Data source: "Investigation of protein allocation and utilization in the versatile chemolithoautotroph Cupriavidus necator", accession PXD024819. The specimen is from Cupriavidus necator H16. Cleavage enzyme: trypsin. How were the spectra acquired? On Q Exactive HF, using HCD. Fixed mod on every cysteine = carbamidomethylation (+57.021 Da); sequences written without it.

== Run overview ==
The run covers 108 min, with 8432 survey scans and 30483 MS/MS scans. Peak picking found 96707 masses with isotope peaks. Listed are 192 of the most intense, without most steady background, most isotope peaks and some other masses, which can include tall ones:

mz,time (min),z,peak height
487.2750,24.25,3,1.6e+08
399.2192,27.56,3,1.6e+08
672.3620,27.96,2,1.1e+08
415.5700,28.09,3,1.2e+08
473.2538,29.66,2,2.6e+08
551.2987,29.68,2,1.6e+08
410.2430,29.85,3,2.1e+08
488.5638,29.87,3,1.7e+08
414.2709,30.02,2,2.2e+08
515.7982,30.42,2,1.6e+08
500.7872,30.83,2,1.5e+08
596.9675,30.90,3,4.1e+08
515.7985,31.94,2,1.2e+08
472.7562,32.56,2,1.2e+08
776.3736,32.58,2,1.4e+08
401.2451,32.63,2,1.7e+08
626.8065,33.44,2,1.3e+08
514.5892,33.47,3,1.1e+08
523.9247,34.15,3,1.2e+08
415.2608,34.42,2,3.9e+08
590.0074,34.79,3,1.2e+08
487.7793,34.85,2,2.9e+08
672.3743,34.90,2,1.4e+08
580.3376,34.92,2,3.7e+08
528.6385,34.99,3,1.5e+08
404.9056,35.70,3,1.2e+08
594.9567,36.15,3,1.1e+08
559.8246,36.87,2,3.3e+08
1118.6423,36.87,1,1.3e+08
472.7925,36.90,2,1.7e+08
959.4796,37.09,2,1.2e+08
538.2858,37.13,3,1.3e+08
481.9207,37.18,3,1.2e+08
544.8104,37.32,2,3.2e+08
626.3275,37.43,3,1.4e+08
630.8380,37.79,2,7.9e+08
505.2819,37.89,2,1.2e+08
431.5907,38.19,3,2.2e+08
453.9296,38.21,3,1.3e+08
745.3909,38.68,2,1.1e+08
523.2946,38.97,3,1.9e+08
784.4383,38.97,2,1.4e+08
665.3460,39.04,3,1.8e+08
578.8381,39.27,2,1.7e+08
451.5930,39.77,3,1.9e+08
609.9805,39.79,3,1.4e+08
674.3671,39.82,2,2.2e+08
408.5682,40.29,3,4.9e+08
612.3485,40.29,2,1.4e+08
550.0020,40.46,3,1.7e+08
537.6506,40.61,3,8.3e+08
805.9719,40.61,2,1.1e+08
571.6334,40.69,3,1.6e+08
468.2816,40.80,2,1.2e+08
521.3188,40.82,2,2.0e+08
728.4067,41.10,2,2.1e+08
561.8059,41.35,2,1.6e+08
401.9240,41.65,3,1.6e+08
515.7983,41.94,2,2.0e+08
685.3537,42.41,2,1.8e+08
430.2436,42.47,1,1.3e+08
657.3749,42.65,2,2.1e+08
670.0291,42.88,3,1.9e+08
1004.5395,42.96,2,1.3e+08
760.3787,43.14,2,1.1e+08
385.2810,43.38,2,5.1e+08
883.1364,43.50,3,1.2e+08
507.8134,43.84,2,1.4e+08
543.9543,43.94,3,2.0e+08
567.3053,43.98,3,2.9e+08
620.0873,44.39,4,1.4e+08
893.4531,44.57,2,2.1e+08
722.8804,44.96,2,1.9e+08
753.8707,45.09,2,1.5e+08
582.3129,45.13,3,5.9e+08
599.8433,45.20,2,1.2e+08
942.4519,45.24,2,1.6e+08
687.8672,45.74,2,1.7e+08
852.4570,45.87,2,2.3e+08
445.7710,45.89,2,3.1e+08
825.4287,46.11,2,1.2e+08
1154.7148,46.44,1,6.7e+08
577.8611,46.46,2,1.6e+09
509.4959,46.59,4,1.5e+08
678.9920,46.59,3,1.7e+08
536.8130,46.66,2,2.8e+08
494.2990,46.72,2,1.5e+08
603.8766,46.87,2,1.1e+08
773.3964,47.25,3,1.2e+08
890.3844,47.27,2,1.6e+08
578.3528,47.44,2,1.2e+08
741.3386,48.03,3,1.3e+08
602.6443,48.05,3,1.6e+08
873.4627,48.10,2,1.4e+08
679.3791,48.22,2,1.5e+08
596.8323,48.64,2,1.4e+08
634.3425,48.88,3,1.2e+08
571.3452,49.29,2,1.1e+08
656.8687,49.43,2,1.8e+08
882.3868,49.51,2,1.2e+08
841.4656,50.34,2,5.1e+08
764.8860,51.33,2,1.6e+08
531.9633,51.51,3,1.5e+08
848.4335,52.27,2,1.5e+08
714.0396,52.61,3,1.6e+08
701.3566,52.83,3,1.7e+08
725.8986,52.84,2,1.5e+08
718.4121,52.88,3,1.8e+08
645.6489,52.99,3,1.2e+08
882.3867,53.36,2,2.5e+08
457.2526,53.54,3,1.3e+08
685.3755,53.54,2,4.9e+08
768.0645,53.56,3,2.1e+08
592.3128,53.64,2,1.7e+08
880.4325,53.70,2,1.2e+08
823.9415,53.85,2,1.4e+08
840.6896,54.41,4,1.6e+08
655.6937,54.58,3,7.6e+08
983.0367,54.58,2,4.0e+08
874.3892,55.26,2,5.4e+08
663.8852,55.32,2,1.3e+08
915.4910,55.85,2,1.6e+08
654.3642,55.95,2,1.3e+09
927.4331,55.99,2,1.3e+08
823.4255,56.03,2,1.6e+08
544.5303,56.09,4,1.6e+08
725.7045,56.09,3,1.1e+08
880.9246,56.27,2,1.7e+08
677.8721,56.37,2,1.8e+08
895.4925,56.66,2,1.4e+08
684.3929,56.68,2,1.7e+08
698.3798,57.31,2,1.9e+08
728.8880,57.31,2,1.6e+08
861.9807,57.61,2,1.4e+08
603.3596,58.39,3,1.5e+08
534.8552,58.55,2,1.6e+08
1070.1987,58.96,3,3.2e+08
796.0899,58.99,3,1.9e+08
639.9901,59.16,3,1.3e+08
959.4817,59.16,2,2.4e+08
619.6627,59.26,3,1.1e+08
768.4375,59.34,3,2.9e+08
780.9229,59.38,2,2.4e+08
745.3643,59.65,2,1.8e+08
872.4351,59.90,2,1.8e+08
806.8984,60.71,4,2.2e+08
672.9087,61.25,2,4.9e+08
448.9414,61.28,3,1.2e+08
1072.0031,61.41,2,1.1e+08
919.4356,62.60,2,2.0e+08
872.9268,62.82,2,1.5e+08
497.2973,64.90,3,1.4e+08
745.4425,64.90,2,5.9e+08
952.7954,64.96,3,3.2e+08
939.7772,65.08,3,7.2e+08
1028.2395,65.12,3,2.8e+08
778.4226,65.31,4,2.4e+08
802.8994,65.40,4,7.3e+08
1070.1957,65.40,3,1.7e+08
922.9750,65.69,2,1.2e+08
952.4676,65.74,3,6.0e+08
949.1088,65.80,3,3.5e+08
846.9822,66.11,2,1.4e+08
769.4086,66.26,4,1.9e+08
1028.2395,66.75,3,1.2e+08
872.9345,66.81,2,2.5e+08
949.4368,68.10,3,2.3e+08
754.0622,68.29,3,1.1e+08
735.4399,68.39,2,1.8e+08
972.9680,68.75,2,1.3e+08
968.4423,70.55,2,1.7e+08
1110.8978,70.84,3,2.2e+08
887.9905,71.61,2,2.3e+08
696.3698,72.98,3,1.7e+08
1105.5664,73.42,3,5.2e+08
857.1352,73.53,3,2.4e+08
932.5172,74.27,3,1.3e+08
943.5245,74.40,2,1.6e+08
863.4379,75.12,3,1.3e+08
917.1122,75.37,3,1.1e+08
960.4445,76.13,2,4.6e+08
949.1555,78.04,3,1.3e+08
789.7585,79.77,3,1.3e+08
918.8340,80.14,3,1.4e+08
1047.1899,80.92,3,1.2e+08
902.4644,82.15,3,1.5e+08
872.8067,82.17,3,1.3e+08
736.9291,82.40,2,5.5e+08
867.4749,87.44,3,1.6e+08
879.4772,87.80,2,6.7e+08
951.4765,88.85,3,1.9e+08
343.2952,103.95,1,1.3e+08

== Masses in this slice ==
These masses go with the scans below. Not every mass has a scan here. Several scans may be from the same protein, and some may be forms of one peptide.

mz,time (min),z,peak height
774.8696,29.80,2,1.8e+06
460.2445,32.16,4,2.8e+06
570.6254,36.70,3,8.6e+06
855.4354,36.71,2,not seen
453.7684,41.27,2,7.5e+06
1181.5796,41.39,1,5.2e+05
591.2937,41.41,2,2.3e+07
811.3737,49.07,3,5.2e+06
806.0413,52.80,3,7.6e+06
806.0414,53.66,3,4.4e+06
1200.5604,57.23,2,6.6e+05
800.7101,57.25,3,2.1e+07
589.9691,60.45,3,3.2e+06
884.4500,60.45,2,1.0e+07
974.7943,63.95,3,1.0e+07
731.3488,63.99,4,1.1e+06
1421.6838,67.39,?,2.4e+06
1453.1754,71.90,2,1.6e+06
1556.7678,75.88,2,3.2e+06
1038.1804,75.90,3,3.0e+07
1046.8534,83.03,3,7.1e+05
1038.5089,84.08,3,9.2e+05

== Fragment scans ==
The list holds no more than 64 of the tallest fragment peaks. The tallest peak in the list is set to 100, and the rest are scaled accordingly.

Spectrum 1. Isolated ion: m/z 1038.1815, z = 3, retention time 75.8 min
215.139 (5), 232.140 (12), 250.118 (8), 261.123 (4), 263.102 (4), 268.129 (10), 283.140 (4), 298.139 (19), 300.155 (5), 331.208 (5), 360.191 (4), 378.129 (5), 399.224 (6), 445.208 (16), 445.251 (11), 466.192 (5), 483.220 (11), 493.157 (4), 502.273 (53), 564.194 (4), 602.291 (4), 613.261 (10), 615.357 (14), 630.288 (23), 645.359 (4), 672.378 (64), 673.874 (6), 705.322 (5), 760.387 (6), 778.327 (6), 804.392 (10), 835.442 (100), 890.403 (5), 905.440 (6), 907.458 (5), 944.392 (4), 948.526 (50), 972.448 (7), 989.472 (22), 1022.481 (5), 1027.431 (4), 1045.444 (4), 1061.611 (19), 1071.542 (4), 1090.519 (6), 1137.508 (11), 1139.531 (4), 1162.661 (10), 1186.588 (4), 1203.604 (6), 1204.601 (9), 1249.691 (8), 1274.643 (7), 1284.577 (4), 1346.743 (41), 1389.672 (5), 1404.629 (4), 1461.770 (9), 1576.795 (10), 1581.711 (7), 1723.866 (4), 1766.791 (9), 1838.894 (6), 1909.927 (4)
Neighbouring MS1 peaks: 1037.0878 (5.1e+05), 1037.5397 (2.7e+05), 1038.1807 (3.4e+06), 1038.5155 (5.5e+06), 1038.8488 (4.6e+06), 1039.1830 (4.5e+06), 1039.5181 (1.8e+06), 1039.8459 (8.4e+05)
Sequences that fit:
1. NAPAEFPYVTLADFDDPSTLIYGIGNVGR (high, 99%)
Source protein: Hydrogenase maturation protease (hoxW, Q79IP0)
Annotation: 232.14 y2 | 331.21 y3 | 445.25 y4 | 502.27 y5 | 615.36 y6 | 672.38 y7 | 835.44 y8 | 948.53 y9 | 1061.61 y10 | 1162.66 y11 | 1249.69 y12 | 1346.74 y13 | 673.87 y13^2 | 1461.77 y14 | 1576.80 y15 | 1723.87 y16 | 1838.89 y17 | 1909.93 y18 | 283.14 b3 | 483.22 b5 | 630.29 b6 | 890.40 b8 | 989.47 b9 | 1090.52 b10 | 1203.60 b11 | 1274.64 b12 | 1389.67 b13 | 1766.79 b16 | 466.19 b5-NH3 | 613.26 b6-NH3 | 972.45 b9-NH3 | 1186.59 b11-NH3 | 602.29 a6 | 215.14 int. TL | 261.12 int. PY | 263.10 int. DF | 298.14 int. PAE | 300.16 int. LAD | 360.19 int. PYV | 378.13 int. DFD | 399.22 int. PSTL | 445.21 int. PAEF | 493.16 int. DFDD | 645.36 int. PYVTLA | 705.32 int. PAEFPY | 1204.60 b11 M+1

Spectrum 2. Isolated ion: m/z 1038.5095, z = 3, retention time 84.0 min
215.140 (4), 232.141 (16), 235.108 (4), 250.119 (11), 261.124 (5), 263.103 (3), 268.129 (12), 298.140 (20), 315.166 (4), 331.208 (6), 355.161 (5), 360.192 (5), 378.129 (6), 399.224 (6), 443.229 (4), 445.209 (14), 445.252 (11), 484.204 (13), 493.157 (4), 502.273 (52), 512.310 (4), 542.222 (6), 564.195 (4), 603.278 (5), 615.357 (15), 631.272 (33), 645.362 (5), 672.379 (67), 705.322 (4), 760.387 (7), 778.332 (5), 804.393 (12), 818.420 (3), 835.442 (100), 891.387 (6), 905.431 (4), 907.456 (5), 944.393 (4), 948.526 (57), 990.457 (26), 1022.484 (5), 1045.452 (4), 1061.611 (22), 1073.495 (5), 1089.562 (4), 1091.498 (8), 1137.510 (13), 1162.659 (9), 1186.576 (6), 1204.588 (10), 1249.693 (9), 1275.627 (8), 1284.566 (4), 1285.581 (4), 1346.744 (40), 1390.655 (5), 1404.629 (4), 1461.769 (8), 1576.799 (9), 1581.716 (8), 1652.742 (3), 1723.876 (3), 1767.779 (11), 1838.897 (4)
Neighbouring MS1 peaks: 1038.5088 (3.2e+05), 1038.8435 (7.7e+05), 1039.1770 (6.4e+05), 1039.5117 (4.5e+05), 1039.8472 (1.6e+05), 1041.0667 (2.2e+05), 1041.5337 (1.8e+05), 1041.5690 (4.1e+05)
Against scan 1, this peptide measures about 0.98 Da heavier. Shared peaks include scan 1's y10, y11, y12, y13, y14, y15, y16 and y17. Moved by the same mass: scan 1's b5 to 484.20, b6 to 631.27, b8 to 891.39, b9 to 990.46, b10 to 1091.50.
Sequences that fit:
1. N[+0.9840]APAEFPYVTLADFDDPSTLIYGIGNVGR (fairly high, 95%)
Source protein: Hydrogenase maturation protease (hoxW, Q79IP0)
Annotation: 232.14 y2 | 331.21 y3 | 445.25 y4 | 502.27 y5 | 615.36 y6 | 672.38 y7 | 835.44 y8 | 948.53 y9 | 1061.61 y10 | 1162.66 y11 | 1249.69 y12 | 1346.74 y13 | 1461.77 y14 | 1576.80 y15 | 1723.88 y16 | 1838.90 y17 | 355.16 b4 | 484.20 b5 | 631.27 b6 | 891.39 b8 | 990.46 b9 | 1091.50 b10 | 1204.59 b11 | 1275.63 b12 | 1390.66 b13 | 1652.74 b15 | 1767.78 b16 | 818.42 y8-NH3 | 1073.50 b10-H2O | 1186.58 b11-H2O | 603.28 a6 | 215.14 int. TL | 235.11 int. DF-CO | 261.12 int. PY | 263.10 int. DF | 298.14 int. PAE | 360.19 int. PYV | 378.13 int. DFD | 399.22 int. PSTL | 445.21 int. PAEF | 493.16 int. DFDD | 512.31 int. PSTLI | 645.36 int. PYVTLA | 705.32 int. PAEFPY

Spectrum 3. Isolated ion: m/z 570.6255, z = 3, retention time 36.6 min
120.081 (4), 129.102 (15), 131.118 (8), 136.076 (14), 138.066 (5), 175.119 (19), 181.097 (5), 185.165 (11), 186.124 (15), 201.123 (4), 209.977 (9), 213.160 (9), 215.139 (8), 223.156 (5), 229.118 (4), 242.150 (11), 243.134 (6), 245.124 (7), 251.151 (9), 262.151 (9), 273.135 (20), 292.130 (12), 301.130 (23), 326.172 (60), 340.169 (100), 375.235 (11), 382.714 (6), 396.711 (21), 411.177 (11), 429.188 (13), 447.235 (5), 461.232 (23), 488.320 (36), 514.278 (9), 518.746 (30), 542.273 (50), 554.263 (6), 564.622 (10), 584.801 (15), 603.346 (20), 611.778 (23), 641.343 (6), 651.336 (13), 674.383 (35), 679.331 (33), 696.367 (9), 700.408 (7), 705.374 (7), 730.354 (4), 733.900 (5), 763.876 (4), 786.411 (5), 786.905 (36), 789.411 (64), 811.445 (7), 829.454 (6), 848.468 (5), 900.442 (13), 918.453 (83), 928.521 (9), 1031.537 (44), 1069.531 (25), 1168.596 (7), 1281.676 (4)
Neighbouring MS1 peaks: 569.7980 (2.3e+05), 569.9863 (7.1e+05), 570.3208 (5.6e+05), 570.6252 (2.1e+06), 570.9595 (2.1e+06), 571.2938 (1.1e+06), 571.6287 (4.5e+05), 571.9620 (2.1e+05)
Sequences that fit:
1. HYQLHLEDADLISR (high, 99%)
Source protein: Hydrogenase maturation protease (hoxW, Q79IP0)
Annotation: 175.12 y1 | 262.15 y2 | 375.24 y3 | 488.32 y4 | 603.35 y5 | 674.38 y6 | 789.41 y7 | 918.45 y8 | 1031.54 y9 | 1168.60 y10 | 584.80 y10^2 | 1281.68 y11 | 641.34 y11^2 | 705.37 y12^2 | 786.91 y13^2 | 301.13 b2 | 429.19 b3 | 542.27 b4 | 679.33 b5 | 340.17 b5^2 | 396.71 b6^2 | 461.23 b7^2 | 518.75 b8^2 | 554.26 b9^2 | 611.78 b10^2 | 245.12 y2-NH3 | 900.44 y8-H2O | 696.37 y12-H2O^2 | 411.18 b3-H2O | 273.14 a2 | 514.28 a4 | 651.34 a5 | 564.62 precursor-H2O^3 | 201.12 int. IS | 215.14 int. LE-CO | 223.16 int. LH-CO | 229.12 int. DL | 242.15 int. QL | 243.13 int. LE | 251.15 int. LH | 292.13 int. YQ | 136.08 imm Y

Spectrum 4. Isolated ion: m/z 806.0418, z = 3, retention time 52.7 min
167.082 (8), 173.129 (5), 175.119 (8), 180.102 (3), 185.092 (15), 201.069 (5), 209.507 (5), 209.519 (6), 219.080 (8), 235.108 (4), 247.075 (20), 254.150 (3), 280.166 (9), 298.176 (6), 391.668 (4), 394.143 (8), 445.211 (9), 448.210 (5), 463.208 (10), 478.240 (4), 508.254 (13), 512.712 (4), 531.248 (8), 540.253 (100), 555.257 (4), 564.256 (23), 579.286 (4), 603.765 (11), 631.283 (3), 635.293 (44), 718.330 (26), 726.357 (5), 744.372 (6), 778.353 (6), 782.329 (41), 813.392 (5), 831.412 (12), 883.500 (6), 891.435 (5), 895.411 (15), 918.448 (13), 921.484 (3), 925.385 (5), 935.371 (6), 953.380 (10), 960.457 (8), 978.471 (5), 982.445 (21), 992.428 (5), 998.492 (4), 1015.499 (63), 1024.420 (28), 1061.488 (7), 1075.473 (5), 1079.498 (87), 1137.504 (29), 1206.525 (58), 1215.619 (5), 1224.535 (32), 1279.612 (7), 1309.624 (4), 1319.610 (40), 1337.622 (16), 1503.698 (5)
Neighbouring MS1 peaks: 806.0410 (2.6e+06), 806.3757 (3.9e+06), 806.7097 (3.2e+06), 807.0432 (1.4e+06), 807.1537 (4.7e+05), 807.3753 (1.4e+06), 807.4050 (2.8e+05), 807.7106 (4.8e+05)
Sequences that fit:
1. MDFSFTSHAISIPSIM[+15.9949]ATCQR (high, 99%)
Source protein: Hydrogenase maturation protease (hoxW, Q79IP0)
Annotation: 175.12 y1 | 463.21 y3 | 564.26 y4 | 635.29 y5 | 782.33 y6 | 391.67 y6^2 | 895.41 y7 | 448.21 y7^2 | 982.45 y8 | 1079.50 y9 | 540.25 y9^2 | 1279.61 y11 | 247.08 b2 | 394.14 b3 | 953.38 b8 | 1024.42 b9 | 512.71 b9^2 | 1137.50 b10 | 1224.54 b11 | 1337.62 b12 | 718.33 y6-CH4SO | 831.41 y7-CH4SO | 918.45 y8-CH4SO | 1015.50 y9-CH4SO | 1061.49 y9-H2O | 508.25 y9-CH4SO^2 | 531.25 y9-H2O^2 | 1215.62 y11-CH4SO | 935.37 b8-H2O | 1206.53 b11-H2O | 603.77 b11-H2O^2 | 1319.61 b12-H2O | 1503.70 b14-H2O | 219.08 a2 | 925.39 a8 | 1309.62 a12 | 167.08 int. PS-H2O | 185.09 int. PS | 235.11 int. FS | 280.17 int. SIP-H2O | 298.18 int. SIP | 445.21 int. PSIM[+15.9949]

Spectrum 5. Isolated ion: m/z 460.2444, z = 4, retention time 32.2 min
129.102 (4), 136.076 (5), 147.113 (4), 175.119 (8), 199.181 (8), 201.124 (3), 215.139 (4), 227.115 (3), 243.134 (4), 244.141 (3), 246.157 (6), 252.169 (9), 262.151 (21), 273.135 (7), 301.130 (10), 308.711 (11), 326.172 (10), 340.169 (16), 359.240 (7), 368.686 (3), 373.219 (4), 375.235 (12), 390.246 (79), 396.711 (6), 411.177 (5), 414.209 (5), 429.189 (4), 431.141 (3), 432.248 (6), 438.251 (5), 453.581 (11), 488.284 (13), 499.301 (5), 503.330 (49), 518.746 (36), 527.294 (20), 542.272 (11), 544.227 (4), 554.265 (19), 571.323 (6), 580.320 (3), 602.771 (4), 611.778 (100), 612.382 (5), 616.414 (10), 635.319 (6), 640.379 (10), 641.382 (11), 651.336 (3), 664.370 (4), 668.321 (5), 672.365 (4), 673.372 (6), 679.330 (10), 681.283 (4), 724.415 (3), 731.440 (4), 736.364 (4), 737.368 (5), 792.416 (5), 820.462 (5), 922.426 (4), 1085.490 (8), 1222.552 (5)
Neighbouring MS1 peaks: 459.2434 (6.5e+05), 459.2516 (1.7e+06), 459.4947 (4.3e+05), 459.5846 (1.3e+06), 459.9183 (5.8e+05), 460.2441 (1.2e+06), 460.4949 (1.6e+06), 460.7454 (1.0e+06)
Compared with scan 3, the neutral mass is about 128.09 Da heavier. Shared peaks include scan 3's b3, b4, b5, b5^2, b6^2, b8^2, b9^2 and b10^2. Moved by the same mass: that scan's y2 to 390.25 (y3 here), y3 to 503.33 (y4 here), y4 to 616.41 (y5 here), y5 to 731.44 (y6 here).
Sequences that fit:
1. HYQLHLEDADLISRK (high, 99%)
Source protein: Hydrogenase maturation protease (hoxW, Q79IP0)
Annotation: 147.11 y1 | 390.25 y3 | 503.33 y4 | 252.17 y4^2 | 616.41 y5 | 308.71 y5^2 | 731.44 y6 | 580.32 y10^2 | 301.13 b2 | 429.19 b3 | 542.27 b4 | 679.33 b5 | 340.17 b5^2 | 227.12 b5^3 | 792.42 b6 | 396.71 b6^2 | 518.75 b8^2 | 554.27 b9^2 | 1222.55 b10 | 611.78 b10^2 | 668.32 b11^2 | 129.10 y1-H2O | 373.22 y3-NH3 | 411.18 b3-H2O | 602.77 b10-H2O^2 | 273.14 a2 | 651.34 a5 | 201.12 int. IS | 215.14 int. LE-CO | 243.13 int. LE | 244.14 int. SR | 431.14 int. EDAD | 136.08 imm Y
Likely interfering peptide: ARDALLTM[+15.9949]ELAR (3+), giving 175.12 y1 | 246.16 y2 | 359.24 y3 | 414.21 b4 | 488.28 y4 | 527.29 b5 | 635.32 y5 | 640.38 b6 | 736.36 y6

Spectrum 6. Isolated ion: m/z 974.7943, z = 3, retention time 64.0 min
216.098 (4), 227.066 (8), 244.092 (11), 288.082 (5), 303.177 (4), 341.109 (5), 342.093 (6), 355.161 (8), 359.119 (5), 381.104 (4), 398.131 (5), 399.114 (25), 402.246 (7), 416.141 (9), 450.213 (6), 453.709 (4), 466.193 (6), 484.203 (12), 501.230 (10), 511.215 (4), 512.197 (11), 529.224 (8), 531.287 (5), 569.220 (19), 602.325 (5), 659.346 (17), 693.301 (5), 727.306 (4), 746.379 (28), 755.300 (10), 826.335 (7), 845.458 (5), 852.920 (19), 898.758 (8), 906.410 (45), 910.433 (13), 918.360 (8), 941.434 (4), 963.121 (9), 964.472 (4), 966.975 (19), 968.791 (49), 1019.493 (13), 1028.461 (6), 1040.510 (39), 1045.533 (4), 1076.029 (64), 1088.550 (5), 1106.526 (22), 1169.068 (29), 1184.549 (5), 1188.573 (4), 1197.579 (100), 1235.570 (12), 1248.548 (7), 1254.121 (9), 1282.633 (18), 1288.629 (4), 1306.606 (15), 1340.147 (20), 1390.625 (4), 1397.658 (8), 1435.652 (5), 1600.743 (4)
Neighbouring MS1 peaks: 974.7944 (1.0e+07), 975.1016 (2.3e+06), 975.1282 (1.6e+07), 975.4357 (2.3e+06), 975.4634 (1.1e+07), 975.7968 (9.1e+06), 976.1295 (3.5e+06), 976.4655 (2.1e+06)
Sequences that fit:
1. QDDGLGWAFIDRLEAESLCSGAEVQR (high, 99%)
Source protein: Hydrogenase maturation protease (hoxW, Q79IP0)
Annotation: 303.18 y2 | 402.25 y3 | 531.29 y4 | 602.33 y5 | 659.35 y6 | 746.38 y7 | 906.41 y8 | 453.71 y8^2 | 1019.49 y9 | 1106.53 y10 | 1235.57 y11 | 1306.61 y12 | 1435.65 y13 | 852.92 y15^2 | 910.43 y16^2 | 966.98 y17^2 | 1040.51 y18^2 | 1076.03 y19^2 | 1169.07 y20^2 | 1197.58 y21^2 | 1254.12 y22^2 | 1282.63 y23^2 | 1340.15 y24^2 | 1397.66 y25^2 | 244.09 b2 | 359.12 b3 | 416.14 b4 | 529.22 b5 | 1188.57 y21-H2O^2 | 227.07 b2-NH3 | 341.11 b3-H2O | 342.09 b3-NH3 | 398.13 b4-H2O | 399.11 b4-NH3 | 511.22 b5-H2O | 512.20 b5-NH3 | 569.22 b6-NH3 | 755.30 b7-NH3 | 826.34 b8-NH3 | 216.10 a2 | 501.23 a5 | 968.79 precursor-H2O^3 | 288.08 int. DDG

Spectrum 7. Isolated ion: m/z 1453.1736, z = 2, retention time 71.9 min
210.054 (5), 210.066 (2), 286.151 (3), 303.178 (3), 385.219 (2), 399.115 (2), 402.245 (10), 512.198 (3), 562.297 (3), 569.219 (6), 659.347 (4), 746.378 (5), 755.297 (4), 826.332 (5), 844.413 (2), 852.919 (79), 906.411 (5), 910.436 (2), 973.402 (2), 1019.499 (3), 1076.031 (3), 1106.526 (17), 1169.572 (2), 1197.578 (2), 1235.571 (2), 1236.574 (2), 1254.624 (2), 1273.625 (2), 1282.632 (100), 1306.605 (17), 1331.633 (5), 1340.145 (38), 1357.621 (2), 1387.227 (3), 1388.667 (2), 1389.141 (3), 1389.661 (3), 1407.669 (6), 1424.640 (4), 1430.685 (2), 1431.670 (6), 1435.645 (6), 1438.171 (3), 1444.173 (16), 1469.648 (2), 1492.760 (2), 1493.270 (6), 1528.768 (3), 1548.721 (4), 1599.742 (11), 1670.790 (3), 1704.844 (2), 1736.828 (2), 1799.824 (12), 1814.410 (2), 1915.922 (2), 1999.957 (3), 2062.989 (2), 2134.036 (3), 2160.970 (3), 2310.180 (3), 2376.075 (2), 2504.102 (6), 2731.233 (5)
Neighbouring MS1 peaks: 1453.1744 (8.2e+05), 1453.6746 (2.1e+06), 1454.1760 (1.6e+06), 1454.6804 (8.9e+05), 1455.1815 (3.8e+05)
Relative to scan 6, this peptide measures about 17.03 Da lighter. Shared peaks include that scan's y12, y13, y15^2, y16^2, y19^2, y21^2, y23^2 and y24^2. Moved by the same mass: that scan's b4 to 399.12, b5 to 512.20.
Sequences that fit:
1. [-17.0265]-QDDGLGWAFIDRLEAESLCSGAEVQR (high, 99%)
Source protein: Hydrogenase maturation protease (hoxW, Q79IP0)
Annotation: 303.18 y2 | 402.25 y3 | 659.35 y6 | 746.38 y7 | 906.41 y8 | 1019.50 y9 | 1106.53 y10 | 1235.57 y11 | 1306.61 y12 | 1435.65 y13 | 1548.72 y14 | 1704.84 y15 | 852.92 y15^2 | 910.44 y16^2 | 1076.03 y19^2 | 1197.58 y21^2 | 1282.63 y23^2 | 1340.15 y24^2 | 399.12 b4 | 512.20 b5 | 569.22 b6 | 755.30 b7 | 826.33 b8 | 973.40 b9 | 1357.62 b12 | 1599.74 b14 | 1670.79 b15 | 1799.82 b16 | 1999.96 b18 | 2504.10 b23 | 2731.23 b25 | 286.15 y2-NH3 | 385.22 y3-NH3 | 844.41 y15-NH3^2 | 1915.92 y17-NH3 | 2062.99 y18-NH3 | 2134.04 y19-NH3 | 1273.63 y23-H2O^2 | 1331.63 y24-NH3^2 | 1389.14 y25-NH3^2 | 1444.17 precursor-H2O^2 | 1236.57 y11 M+1

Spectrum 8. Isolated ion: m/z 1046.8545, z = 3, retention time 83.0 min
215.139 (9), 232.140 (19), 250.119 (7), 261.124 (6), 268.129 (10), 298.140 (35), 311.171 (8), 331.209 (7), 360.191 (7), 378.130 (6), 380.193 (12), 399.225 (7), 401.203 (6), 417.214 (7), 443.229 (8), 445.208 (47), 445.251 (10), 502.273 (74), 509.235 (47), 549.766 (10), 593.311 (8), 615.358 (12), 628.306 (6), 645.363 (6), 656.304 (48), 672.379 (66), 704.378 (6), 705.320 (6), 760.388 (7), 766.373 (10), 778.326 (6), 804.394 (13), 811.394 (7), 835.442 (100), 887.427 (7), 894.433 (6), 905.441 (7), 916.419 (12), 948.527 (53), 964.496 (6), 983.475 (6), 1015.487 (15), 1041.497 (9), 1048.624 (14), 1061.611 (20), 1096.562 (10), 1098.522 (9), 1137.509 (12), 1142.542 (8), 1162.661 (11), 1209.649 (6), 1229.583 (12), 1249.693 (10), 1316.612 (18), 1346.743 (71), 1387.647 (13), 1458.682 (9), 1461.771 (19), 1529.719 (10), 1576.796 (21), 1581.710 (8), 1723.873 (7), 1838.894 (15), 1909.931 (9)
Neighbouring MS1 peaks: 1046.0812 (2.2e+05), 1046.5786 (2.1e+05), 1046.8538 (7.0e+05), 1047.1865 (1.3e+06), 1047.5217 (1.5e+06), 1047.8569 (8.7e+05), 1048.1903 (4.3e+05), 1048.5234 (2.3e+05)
Relative to scan 1, the neutral mass is about 26.02 Da heavier. Recurring here: scan 1's y11, y12, y13, y14, y15, y16, y17 and y18. Shifted by that mass: scan 1's b5 to 509.24, b6 to 656.30, b8 to 916.42, b9 to 1015.49.
Sequences that fit:
1. [+26.0157]-NAPAEFPYVTLADFDDPSTLIYGIGNVGR (fairly high, 90%)
Source protein: Hydrogenase maturation protease (hoxW, Q79IP0)
Annotation: 232.14 y2 | 331.21 y3 | 445.25 y4 | 502.27 y5 | 615.36 y6 | 672.38 y7 | 835.44 y8 | 948.53 y9 | 1061.61 y10 | 1162.66 y11 | 1249.69 y12 | 1346.74 y13 | 1461.77 y14 | 1576.80 y15 | 1723.87 y16 | 1838.89 y17 | 1909.93 y18 | 380.19 b4 | 509.24 b5 | 656.30 b6 | 916.42 b8 | 1015.49 b9 | 1098.52 b10-H2O | 628.31 a6 | 215.14 int. TL | 261.12 int. PY | 298.14 int. PAE | 360.19 int. PYV | 378.13 int. DFD | 399.23 int. PSTL | 401.20 int. TLAD | 445.21 int. PAEF | 645.36 int. PYVTLA | 705.32 int. PAEFPY

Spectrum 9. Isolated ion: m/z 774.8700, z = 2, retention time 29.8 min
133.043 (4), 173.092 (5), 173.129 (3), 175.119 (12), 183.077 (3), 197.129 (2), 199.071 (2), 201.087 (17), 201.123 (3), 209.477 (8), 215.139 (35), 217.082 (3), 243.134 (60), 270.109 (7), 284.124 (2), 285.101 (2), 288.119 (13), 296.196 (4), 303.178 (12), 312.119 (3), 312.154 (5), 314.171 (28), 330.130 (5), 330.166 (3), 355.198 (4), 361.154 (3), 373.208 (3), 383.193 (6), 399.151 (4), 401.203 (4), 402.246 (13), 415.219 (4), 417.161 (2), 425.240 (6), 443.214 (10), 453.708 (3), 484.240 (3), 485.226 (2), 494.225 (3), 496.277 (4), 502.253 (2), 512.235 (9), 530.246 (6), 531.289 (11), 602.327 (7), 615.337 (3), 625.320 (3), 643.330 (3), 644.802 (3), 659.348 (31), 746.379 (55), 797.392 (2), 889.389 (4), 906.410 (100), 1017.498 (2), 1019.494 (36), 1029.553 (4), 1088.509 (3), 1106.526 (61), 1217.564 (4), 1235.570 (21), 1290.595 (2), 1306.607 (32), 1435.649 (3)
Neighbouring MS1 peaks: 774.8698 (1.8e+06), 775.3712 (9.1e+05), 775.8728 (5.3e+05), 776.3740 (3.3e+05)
Compared with scan 6, the neutral mass is about 1373.64 Da lighter. Shared peaks include scan 6's y7, y8, y8^2, y9, y10, y11, y12 and y13.
Sequences that fit:
1. LEAESLCSGAEVQR (high, 99%)
Source protein: Hydrogenase maturation protease (hoxW, Q79IP0)
Annotation: 175.12 y1 | 303.18 y2 | 402.25 y3 | 531.29 y4 | 602.33 y5 | 659.35 y6 | 746.38 y7 | 906.41 y8 | 453.71 y8^2 | 1019.49 y9 | 1106.53 y10 | 1235.57 y11 | 1306.61 y12 | 1435.65 y13 | 243.13 b2 | 314.17 b3 | 443.21 b4 | 530.25 b5 | 643.33 b6 | 889.39 y8-NH3 | 1088.51 y10-H2O | 1217.56 y11-H2O | 644.80 y12-H2O^2 | 512.24 b5-H2O | 625.32 b6-H2O | 215.14 a2 | 415.22 a4 | 502.25 a5 | 615.34 a6 | 173.09 int. EA-CO | 173.13 int. SL-CO | 183.08 int. EA-H2O | 199.07 int. ES-H2O | 201.09 int. EA | 201.12 int. SL | 217.08 int. ES | 270.11 int. AES-H2O | 288.12 int. AES | 312.12 int. EAE-H2O | 312.15 int. ESL-H2O | 330.13 int. EAE | 330.17 int. ESL | 361.15 int. SLC | 401.20 int. AESL | 417.16 int. EAES | 133.04 imm C(cam)

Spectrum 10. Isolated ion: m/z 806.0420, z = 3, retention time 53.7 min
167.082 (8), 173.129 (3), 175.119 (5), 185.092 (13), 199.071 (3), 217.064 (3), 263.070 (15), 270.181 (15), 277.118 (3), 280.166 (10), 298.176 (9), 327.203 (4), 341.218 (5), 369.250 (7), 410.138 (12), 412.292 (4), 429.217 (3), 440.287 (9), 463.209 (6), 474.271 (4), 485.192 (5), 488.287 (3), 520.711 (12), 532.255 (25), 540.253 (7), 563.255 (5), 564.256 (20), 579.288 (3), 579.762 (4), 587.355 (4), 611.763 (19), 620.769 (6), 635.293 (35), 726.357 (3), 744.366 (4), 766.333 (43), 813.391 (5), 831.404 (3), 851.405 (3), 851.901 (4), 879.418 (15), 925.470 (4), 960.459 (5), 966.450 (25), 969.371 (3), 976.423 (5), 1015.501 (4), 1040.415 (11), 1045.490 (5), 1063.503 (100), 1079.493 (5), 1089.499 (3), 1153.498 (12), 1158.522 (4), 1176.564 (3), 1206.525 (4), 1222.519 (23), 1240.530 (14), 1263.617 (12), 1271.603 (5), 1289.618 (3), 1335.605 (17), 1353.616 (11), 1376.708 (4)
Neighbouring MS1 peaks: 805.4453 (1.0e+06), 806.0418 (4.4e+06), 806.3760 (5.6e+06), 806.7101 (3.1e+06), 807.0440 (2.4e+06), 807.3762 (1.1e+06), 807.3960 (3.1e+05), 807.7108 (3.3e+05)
The same precursor as scan 4. A modification may sit on another residue here, which would move the fragments between the two sites. The peaks in common include scan 4's y1, y3, y4 and y5.
Sequences that fit:
1. M[+15.9949]DFSFTSHAISIPSIMATCQR (high, 99%)
Source protein: Hydrogenase maturation protease (hoxW, Q79IP0)
Annotation: 175.12 y1 | 463.21 y3 | 564.26 y4 | 635.29 y5 | 766.33 y6 | 879.42 y7 | 966.45 y8 | 1063.50 y9 | 532.26 y9^2 | 1263.62 y11 | 1376.71 y12 | 263.07 b2 | 410.14 b3 | 969.37 b8 | 485.19 b8^2 | 1040.42 b9 | 520.71 b9^2 | 1153.50 b10 | 1240.53 b11 | 620.77 b11^2 | 1353.62 b12 | 1045.49 y9-H2O | 199.07 b2-CH4SO | 976.42 b9-CH4SO | 1089.50 b10-CH4SO | 1222.52 b11-H2O | 611.76 b11-H2O^2 | 1289.62 b12-CH4SO | 1335.61 b12-H2O | 167.08 int. PS-H2O | 185.09 int. PS | 280.17 int. SIP-H2O | 298.18 int. SIP | 429.22 int. PSIM

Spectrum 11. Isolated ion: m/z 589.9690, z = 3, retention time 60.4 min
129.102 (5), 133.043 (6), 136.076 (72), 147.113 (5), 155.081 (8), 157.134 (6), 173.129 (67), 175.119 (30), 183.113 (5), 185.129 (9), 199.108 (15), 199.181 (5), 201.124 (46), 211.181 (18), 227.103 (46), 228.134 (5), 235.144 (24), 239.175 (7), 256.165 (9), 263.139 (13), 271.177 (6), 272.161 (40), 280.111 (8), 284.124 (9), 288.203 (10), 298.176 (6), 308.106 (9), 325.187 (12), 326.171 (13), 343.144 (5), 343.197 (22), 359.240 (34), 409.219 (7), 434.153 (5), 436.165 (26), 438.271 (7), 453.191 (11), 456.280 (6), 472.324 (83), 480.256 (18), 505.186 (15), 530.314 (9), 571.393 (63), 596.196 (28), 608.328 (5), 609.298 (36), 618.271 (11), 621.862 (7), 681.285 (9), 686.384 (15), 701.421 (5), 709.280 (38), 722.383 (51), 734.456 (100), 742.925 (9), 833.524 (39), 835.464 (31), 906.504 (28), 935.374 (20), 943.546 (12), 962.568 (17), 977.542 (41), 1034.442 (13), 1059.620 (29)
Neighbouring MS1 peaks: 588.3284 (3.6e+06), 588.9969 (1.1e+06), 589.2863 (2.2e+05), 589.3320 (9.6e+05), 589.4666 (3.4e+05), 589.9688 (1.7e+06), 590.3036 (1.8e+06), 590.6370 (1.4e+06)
Sequences that fit:
1. CFQCLPEVYVLAIR (high, 99%)
Source protein: Hydrogenase maturation protease (hoxW, Q79IP0)
Annotation: 175.12 y1 | 288.20 y2 | 359.24 y3 | 472.32 y4 | 571.39 y5 | 734.46 y6 | 833.52 y7 | 962.57 y8 | 1059.62 y9 | 530.31 y9^2 | 308.11 b2 | 436.17 b3 | 596.20 b4 | 709.28 b5 | 935.37 b7 | 1034.44 b8 | 271.18 y2-NH3 | 722.38 y12-NH3^2 | 133.04 a1 | 280.11 a2 | 681.29 a5 | 157.13 int. LA-CO | 185.13 int. LA | 199.11 int. PE-CO | 227.10 int. PE | 235.14 int. VY-CO | 263.14 int. VY | 326.17 int. PEV | 136.08 imm Y
Likely interfering peptide: SLAALLEASFR (2+), giving 201.12 b2 | 272.16 b3 | 343.20 b4 | 409.22 y3 | 456.28 b5 | 480.26 y4 | 609.30 y5 | 835.46 y7 | 906.50 y8 | 977.54 y9

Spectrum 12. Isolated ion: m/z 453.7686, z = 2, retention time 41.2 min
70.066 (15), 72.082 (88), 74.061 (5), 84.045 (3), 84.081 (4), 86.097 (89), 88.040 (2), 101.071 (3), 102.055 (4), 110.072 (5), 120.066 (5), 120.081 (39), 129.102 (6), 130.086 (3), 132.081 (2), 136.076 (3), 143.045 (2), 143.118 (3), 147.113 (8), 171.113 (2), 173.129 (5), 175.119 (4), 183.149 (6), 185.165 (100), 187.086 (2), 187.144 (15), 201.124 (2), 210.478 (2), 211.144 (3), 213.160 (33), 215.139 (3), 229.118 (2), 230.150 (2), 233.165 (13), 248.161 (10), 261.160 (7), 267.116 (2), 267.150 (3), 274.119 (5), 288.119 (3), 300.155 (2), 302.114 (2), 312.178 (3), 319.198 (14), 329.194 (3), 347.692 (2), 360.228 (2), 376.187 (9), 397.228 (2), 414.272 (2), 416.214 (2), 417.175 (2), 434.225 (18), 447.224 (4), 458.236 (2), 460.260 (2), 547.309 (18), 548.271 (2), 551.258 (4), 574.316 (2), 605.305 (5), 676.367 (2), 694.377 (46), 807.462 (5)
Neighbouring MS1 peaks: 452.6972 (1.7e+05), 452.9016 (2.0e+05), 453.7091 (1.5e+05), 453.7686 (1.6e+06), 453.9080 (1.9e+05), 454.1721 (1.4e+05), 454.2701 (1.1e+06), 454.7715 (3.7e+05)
Sequences that fit:
1. VLFIDATK (high, 99%)
Source protein: Hydrogenase maturation protease (hoxW, Q79IP0)
Annotation: 147.11 y1 | 248.16 y2 | 319.20 y3 | 434.23 y4 | 547.31 y5 | 694.38 y6 | 347.69 y6^2 | 807.46 y7 | 213.16 b2 | 360.23 b3 | 129.10 y1-H2O | 130.09 y1-NH3 | 230.15 y2-H2O | 416.21 y4-H2O | 676.37 y6-H2O | 185.17 a2 | 201.12 int. ID-CO | 229.12 int. ID | 233.17 int. LF-CO | 261.16 int. LF | 288.12 int. DAT | 300.16 int. IDA | 376.19 int. FID | 447.22 int. FIDA | 72.08 imm V | 74.06 imm T | 84.08 imm K-NH3 | 86.10 imm L/I | 88.04 imm D | 120.08 imm F

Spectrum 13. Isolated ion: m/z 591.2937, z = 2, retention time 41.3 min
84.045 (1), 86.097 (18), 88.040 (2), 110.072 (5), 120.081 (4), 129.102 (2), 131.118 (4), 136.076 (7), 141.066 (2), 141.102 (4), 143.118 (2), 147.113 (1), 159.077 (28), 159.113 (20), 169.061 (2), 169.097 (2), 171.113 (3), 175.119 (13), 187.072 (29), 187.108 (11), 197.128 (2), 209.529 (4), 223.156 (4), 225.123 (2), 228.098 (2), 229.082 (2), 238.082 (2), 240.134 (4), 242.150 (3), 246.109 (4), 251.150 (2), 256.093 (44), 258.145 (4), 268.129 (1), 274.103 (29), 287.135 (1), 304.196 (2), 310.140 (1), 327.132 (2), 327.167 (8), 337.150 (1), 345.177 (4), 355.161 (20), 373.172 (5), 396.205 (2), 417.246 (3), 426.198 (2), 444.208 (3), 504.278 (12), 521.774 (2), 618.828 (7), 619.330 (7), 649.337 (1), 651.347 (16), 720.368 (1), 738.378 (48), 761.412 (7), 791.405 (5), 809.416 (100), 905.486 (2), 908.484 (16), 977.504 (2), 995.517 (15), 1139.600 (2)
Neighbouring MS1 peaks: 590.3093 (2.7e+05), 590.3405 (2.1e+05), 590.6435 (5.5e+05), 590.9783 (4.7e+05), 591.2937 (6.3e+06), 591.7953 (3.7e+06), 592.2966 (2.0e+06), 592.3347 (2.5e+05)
Sequences that fit:
1. DASVASFSLER (high, 99%)
Source protein: Hydrogenase maturation protease (hoxW, Q79IP0)
Annotation: 175.12 y1 | 417.25 y3 | 504.28 y4 | 651.35 y5 | 738.38 y6 | 809.42 y7 | 908.48 y8 | 995.52 y9 | 187.07 b2 | 274.10 b3 | 373.17 b4 | 444.21 b5 | 287.14 y2-NH3 | 720.37 y6-H2O | 791.41 y7-H2O | 396.21 y7-H2O^2 | 977.50 y9-H2O | 169.06 b2-H2O | 256.09 b3-H2O | 355.16 b4-H2O | 426.20 b5-H2O | 88.04 a1 | 159.08 a2 | 246.11 a3 | 345.18 a4 | 143.12 int. VA-CO | 159.11 int. SV-CO | 169.10 int. SV-H2O | 171.11 int. VA | 187.11 int. SV | 240.13 int. ASV-H2O | 258.15 int. ASV | 84.05 imm E-H2O | 86.10 imm L/I | 120.08 imm F

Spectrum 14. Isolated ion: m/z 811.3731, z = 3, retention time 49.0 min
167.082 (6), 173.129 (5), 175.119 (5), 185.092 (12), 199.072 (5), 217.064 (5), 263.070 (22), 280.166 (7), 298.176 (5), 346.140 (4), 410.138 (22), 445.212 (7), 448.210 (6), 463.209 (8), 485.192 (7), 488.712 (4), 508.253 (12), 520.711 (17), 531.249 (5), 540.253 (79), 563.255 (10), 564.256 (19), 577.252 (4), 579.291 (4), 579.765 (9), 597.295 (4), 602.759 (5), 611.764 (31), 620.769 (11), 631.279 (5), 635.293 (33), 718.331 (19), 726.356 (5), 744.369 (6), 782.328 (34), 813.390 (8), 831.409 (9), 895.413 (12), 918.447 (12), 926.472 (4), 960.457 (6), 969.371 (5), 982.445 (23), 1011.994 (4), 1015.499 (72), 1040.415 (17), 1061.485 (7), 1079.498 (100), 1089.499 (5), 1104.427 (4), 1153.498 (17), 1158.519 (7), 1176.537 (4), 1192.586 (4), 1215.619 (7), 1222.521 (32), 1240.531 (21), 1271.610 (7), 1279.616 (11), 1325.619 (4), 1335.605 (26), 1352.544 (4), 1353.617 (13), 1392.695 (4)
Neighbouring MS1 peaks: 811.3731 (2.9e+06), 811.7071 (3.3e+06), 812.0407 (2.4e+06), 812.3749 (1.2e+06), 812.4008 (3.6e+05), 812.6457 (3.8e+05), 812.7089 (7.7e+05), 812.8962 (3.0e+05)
Compared with scan 10, this peptide measures about 15.99 Da heavier. The peaks in common include scan 10's b10, b11, b11^2, b12, y1, y3, y4 and y5. Shifted by that mass, divided by the ion's charge: that scan's y6 to 782.33, y7 to 895.41, y8 to 982.45, y9 to 1079.50, y9^2 to 540.25.
Sequences that fit:
1. M[+15.9949]DFSFTSHAISIPSIM[+15.9949]ATCQR (high, 99%)
Source protein: Hydrogenase maturation protease (hoxW, Q79IP0)
Annotation: 175.12 y1 | 463.21 y3 | 564.26 y4 | 635.29 y5 | 782.33 y6 | 895.41 y7 | 448.21 y7^2 | 982.45 y8 | 1079.50 y9 | 540.25 y9^2 | 1192.59 y10 | 1279.62 y11 | 1392.70 y12 | 1011.99 y18^2 | 263.07 b2 | 410.14 b3 | 969.37 b8 | 485.19 b8^2 | 1040.42 b9 | 520.71 b9^2 | 1153.50 b10 | 577.25 b10^2 | 1240.53 b11 | 620.77 b11^2 | 1353.62 b12 | 718.33 y6-CH4SO | 831.41 y7-CH4SO | 918.45 y8-CH4SO | 1015.50 y9-CH4SO | 1061.49 y9-H2O | 508.25 y9-CH4SO^2 | 531.25 y9-H2O^2 | 1215.62 y11-CH4SO | 199.07 b2-CH4SO | 346.14 b3-CH4SO | 1089.50 b10-CH4SO | 1176.54 b11-CH4SO | 1222.52 b11-H2O | 611.76 b11-H2O^2 | 1335.61 b12-H2O | 1325.62 a12 | 167.08 int. PS-H2O | 185.09 int. PS | 280.17 int. SIP-H2O | 298.18 int. SIP | 445.21 int. PSIM[+15.9949]

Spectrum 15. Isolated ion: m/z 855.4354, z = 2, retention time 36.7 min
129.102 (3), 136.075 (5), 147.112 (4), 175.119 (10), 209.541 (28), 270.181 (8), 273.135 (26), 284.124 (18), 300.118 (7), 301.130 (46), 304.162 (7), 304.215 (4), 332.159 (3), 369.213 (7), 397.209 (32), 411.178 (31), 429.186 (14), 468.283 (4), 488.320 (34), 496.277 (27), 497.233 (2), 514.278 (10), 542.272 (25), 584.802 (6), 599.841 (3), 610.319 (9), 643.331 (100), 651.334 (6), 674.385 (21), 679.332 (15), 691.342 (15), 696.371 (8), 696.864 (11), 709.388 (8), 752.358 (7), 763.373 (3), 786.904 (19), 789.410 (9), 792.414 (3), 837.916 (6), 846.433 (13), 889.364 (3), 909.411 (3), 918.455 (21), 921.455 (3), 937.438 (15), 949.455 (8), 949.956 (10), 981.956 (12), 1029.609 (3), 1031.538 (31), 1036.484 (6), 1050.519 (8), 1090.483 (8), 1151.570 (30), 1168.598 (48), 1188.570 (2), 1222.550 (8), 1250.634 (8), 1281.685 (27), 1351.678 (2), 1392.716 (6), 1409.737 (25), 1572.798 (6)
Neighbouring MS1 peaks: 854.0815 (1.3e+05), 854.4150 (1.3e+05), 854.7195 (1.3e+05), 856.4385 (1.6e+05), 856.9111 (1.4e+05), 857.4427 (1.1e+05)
The same neutral mass as scan 3, at another charge and at about the same time. Shared peaks include that scan's y6, y7, y8, y9, y10, y10^2, y11 and y13^2.
Sequences that fit:
1. HYQLHLEDADLISR (high, 99%)
Source protein: Hydrogenase maturation protease (hoxW, Q79IP0)
Annotation: 175.12 y1 | 488.32 y4 | 674.39 y6 | 789.41 y7 | 918.46 y8 | 1031.54 y9 | 1168.60 y10 | 584.80 y10^2 | 1281.69 y11 | 1409.74 y12 | 1572.80 y13 | 786.90 y13^2 | 301.13 b2 | 429.19 b3 | 542.27 b4 | 679.33 b5 | 792.41 b6 | 921.46 b7 | 1036.48 b8 | 1222.55 b10 | 1151.57 y10-NH3 | 1392.72 y12-NH3 | 696.37 y12-H2O^2 | 696.86 y12-NH3^2 | 411.18 b3-H2O | 273.14 a2 | 514.28 a4 | 651.33 a5 | 846.43 precursor-H2O^2 | 136.08 imm Y

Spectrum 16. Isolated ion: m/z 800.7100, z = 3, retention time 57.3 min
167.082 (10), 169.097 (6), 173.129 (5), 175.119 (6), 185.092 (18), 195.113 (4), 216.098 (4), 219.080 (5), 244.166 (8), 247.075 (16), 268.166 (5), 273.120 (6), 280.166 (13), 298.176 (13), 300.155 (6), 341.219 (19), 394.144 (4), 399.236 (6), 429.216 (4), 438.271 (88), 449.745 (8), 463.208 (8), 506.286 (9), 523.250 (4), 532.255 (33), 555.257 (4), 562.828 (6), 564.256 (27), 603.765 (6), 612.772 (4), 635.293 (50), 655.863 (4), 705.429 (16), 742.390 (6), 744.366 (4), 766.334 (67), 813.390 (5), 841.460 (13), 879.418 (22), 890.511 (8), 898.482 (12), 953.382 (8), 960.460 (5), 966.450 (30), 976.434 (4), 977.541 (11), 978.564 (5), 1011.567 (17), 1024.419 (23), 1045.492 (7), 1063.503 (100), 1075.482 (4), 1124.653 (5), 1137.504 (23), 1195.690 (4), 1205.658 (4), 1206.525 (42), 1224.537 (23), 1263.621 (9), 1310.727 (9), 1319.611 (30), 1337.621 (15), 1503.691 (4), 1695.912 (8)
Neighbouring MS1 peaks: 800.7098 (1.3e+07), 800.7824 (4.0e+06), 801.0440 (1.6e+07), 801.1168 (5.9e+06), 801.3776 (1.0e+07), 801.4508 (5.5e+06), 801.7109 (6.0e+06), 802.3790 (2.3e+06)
Relative to scan 4, this peptide measures about 16.00 Da lighter. Shared peaks include scan 4's b9, b10, b11, b12, y1, y3, y4 and y5. Shifted by that mass, divided by the ion's charge: scan 4's y6 to 766.33, y7 to 879.42, y8 to 966.45, y9 to 1063.50, y9^2 to 532.26.
Sequences that fit:
1. MDFSFTSHAISIPSIMATCQR (high, 99%)
Source protein: Hydrogenase maturation protease (hoxW, Q79IP0)
Annotation: 175.12 y1 | 463.21 y3 | 564.26 y4 | 635.29 y5 | 766.33 y6 | 879.42 y7 | 966.45 y8 | 1063.50 y9 | 532.26 y9^2 | 1263.62 y11 | 247.08 b2 | 394.14 b3 | 953.38 b8 | 1024.42 b9 | 1137.50 b10 | 1224.54 b11 | 612.77 b11^2 | 1337.62 b12 | 1045.49 y9-H2O | 523.25 y9-H2O^2 | 1206.53 b11-H2O | 603.77 b11-H2O^2 | 1319.61 b12-H2O | 1503.69 b14-H2O | 219.08 a2 | 167.08 int. PS-H2O | 185.09 int. PS | 280.17 int. SIP-H2O | 298.18 int. SIP | 429.22 int. PSIM
Likely interfering peptide: RELPM[+15.9949]VVGLLADLSGQPAVPPPK (3+), giving 244.17 y2 | 341.22 y3 | 399.24 b3 | 438.27 y4 | 705.43 y7 | 742.39 b6 | 841.46 b7 | 890.51 y9 | 898.48 b8 | 977.54 y10 | 1011.57 b9 | 1124.65 b10 | 1195.69 b11 | 1205.66 y12 | 1695.91 b16

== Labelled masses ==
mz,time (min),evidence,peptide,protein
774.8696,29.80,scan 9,LEAESLCSGAEVQR,hoxW
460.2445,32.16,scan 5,HYQLHLEDADLISRK,hoxW
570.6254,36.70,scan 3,HYQLHLEDADLISR,hoxW
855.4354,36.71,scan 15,HYQLHLEDADLISR,hoxW
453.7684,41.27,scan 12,VLFIDATK,hoxW
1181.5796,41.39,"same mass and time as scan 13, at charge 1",DASVASFSLER,hoxW
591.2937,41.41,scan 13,DASVASFSLER,hoxW
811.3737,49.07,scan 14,M[+15.9949]DFSFTSHAISIPSIM[+15.9949]ATCQR,hoxW
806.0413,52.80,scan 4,MDFSFTSHAISIPSIM[+15.9949]ATCQR,hoxW
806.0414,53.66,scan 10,M[+15.9949]DFSFTSHAISIPSIMATCQR,hoxW
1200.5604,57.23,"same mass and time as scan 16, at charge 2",MDFSFTSHAISIPSIMATCQR,hoxW
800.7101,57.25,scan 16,MDFSFTSHAISIPSIMATCQR,hoxW
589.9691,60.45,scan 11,CFQCLPEVYVLAIR,hoxW
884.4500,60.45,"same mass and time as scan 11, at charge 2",CFQCLPEVYVLAIR,hoxW
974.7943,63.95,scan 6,QDDGLGWAFIDRLEAESLCSGAEVQR,hoxW
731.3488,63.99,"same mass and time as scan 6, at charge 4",QDDGLGWAFIDRLEAESLCSGAEVQR,hoxW
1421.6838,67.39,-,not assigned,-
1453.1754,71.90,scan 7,[-17.0265]-QDDGLGWAFIDRLEAESLCSGAEVQR,hoxW
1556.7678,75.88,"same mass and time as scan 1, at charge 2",NAPAEFPYVTLADFDDPSTLIYGIGNVGR,hoxW
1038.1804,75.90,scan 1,NAPAEFPYVTLADFDDPSTLIYGIGNVGR,hoxW
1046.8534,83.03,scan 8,[+26.0157]-NAPAEFPYVTLADFDDPSTLIYGIGNVGR,hoxW
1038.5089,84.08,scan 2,N[+0.9840]APAEFPYVTLADFDDPSTLIYGIGNVGR,hoxW

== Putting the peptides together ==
- Scans 1, 2, 3, 4, 5, 6, 7, 8, 9, 10, 11, 12, 13, 14, 15 and 16: 9 peptides of Hydrogenase maturation protease (hoxW, Q79IP0). These scans cover residues 2-71, 74-92 and 97-131 of its 165 residues.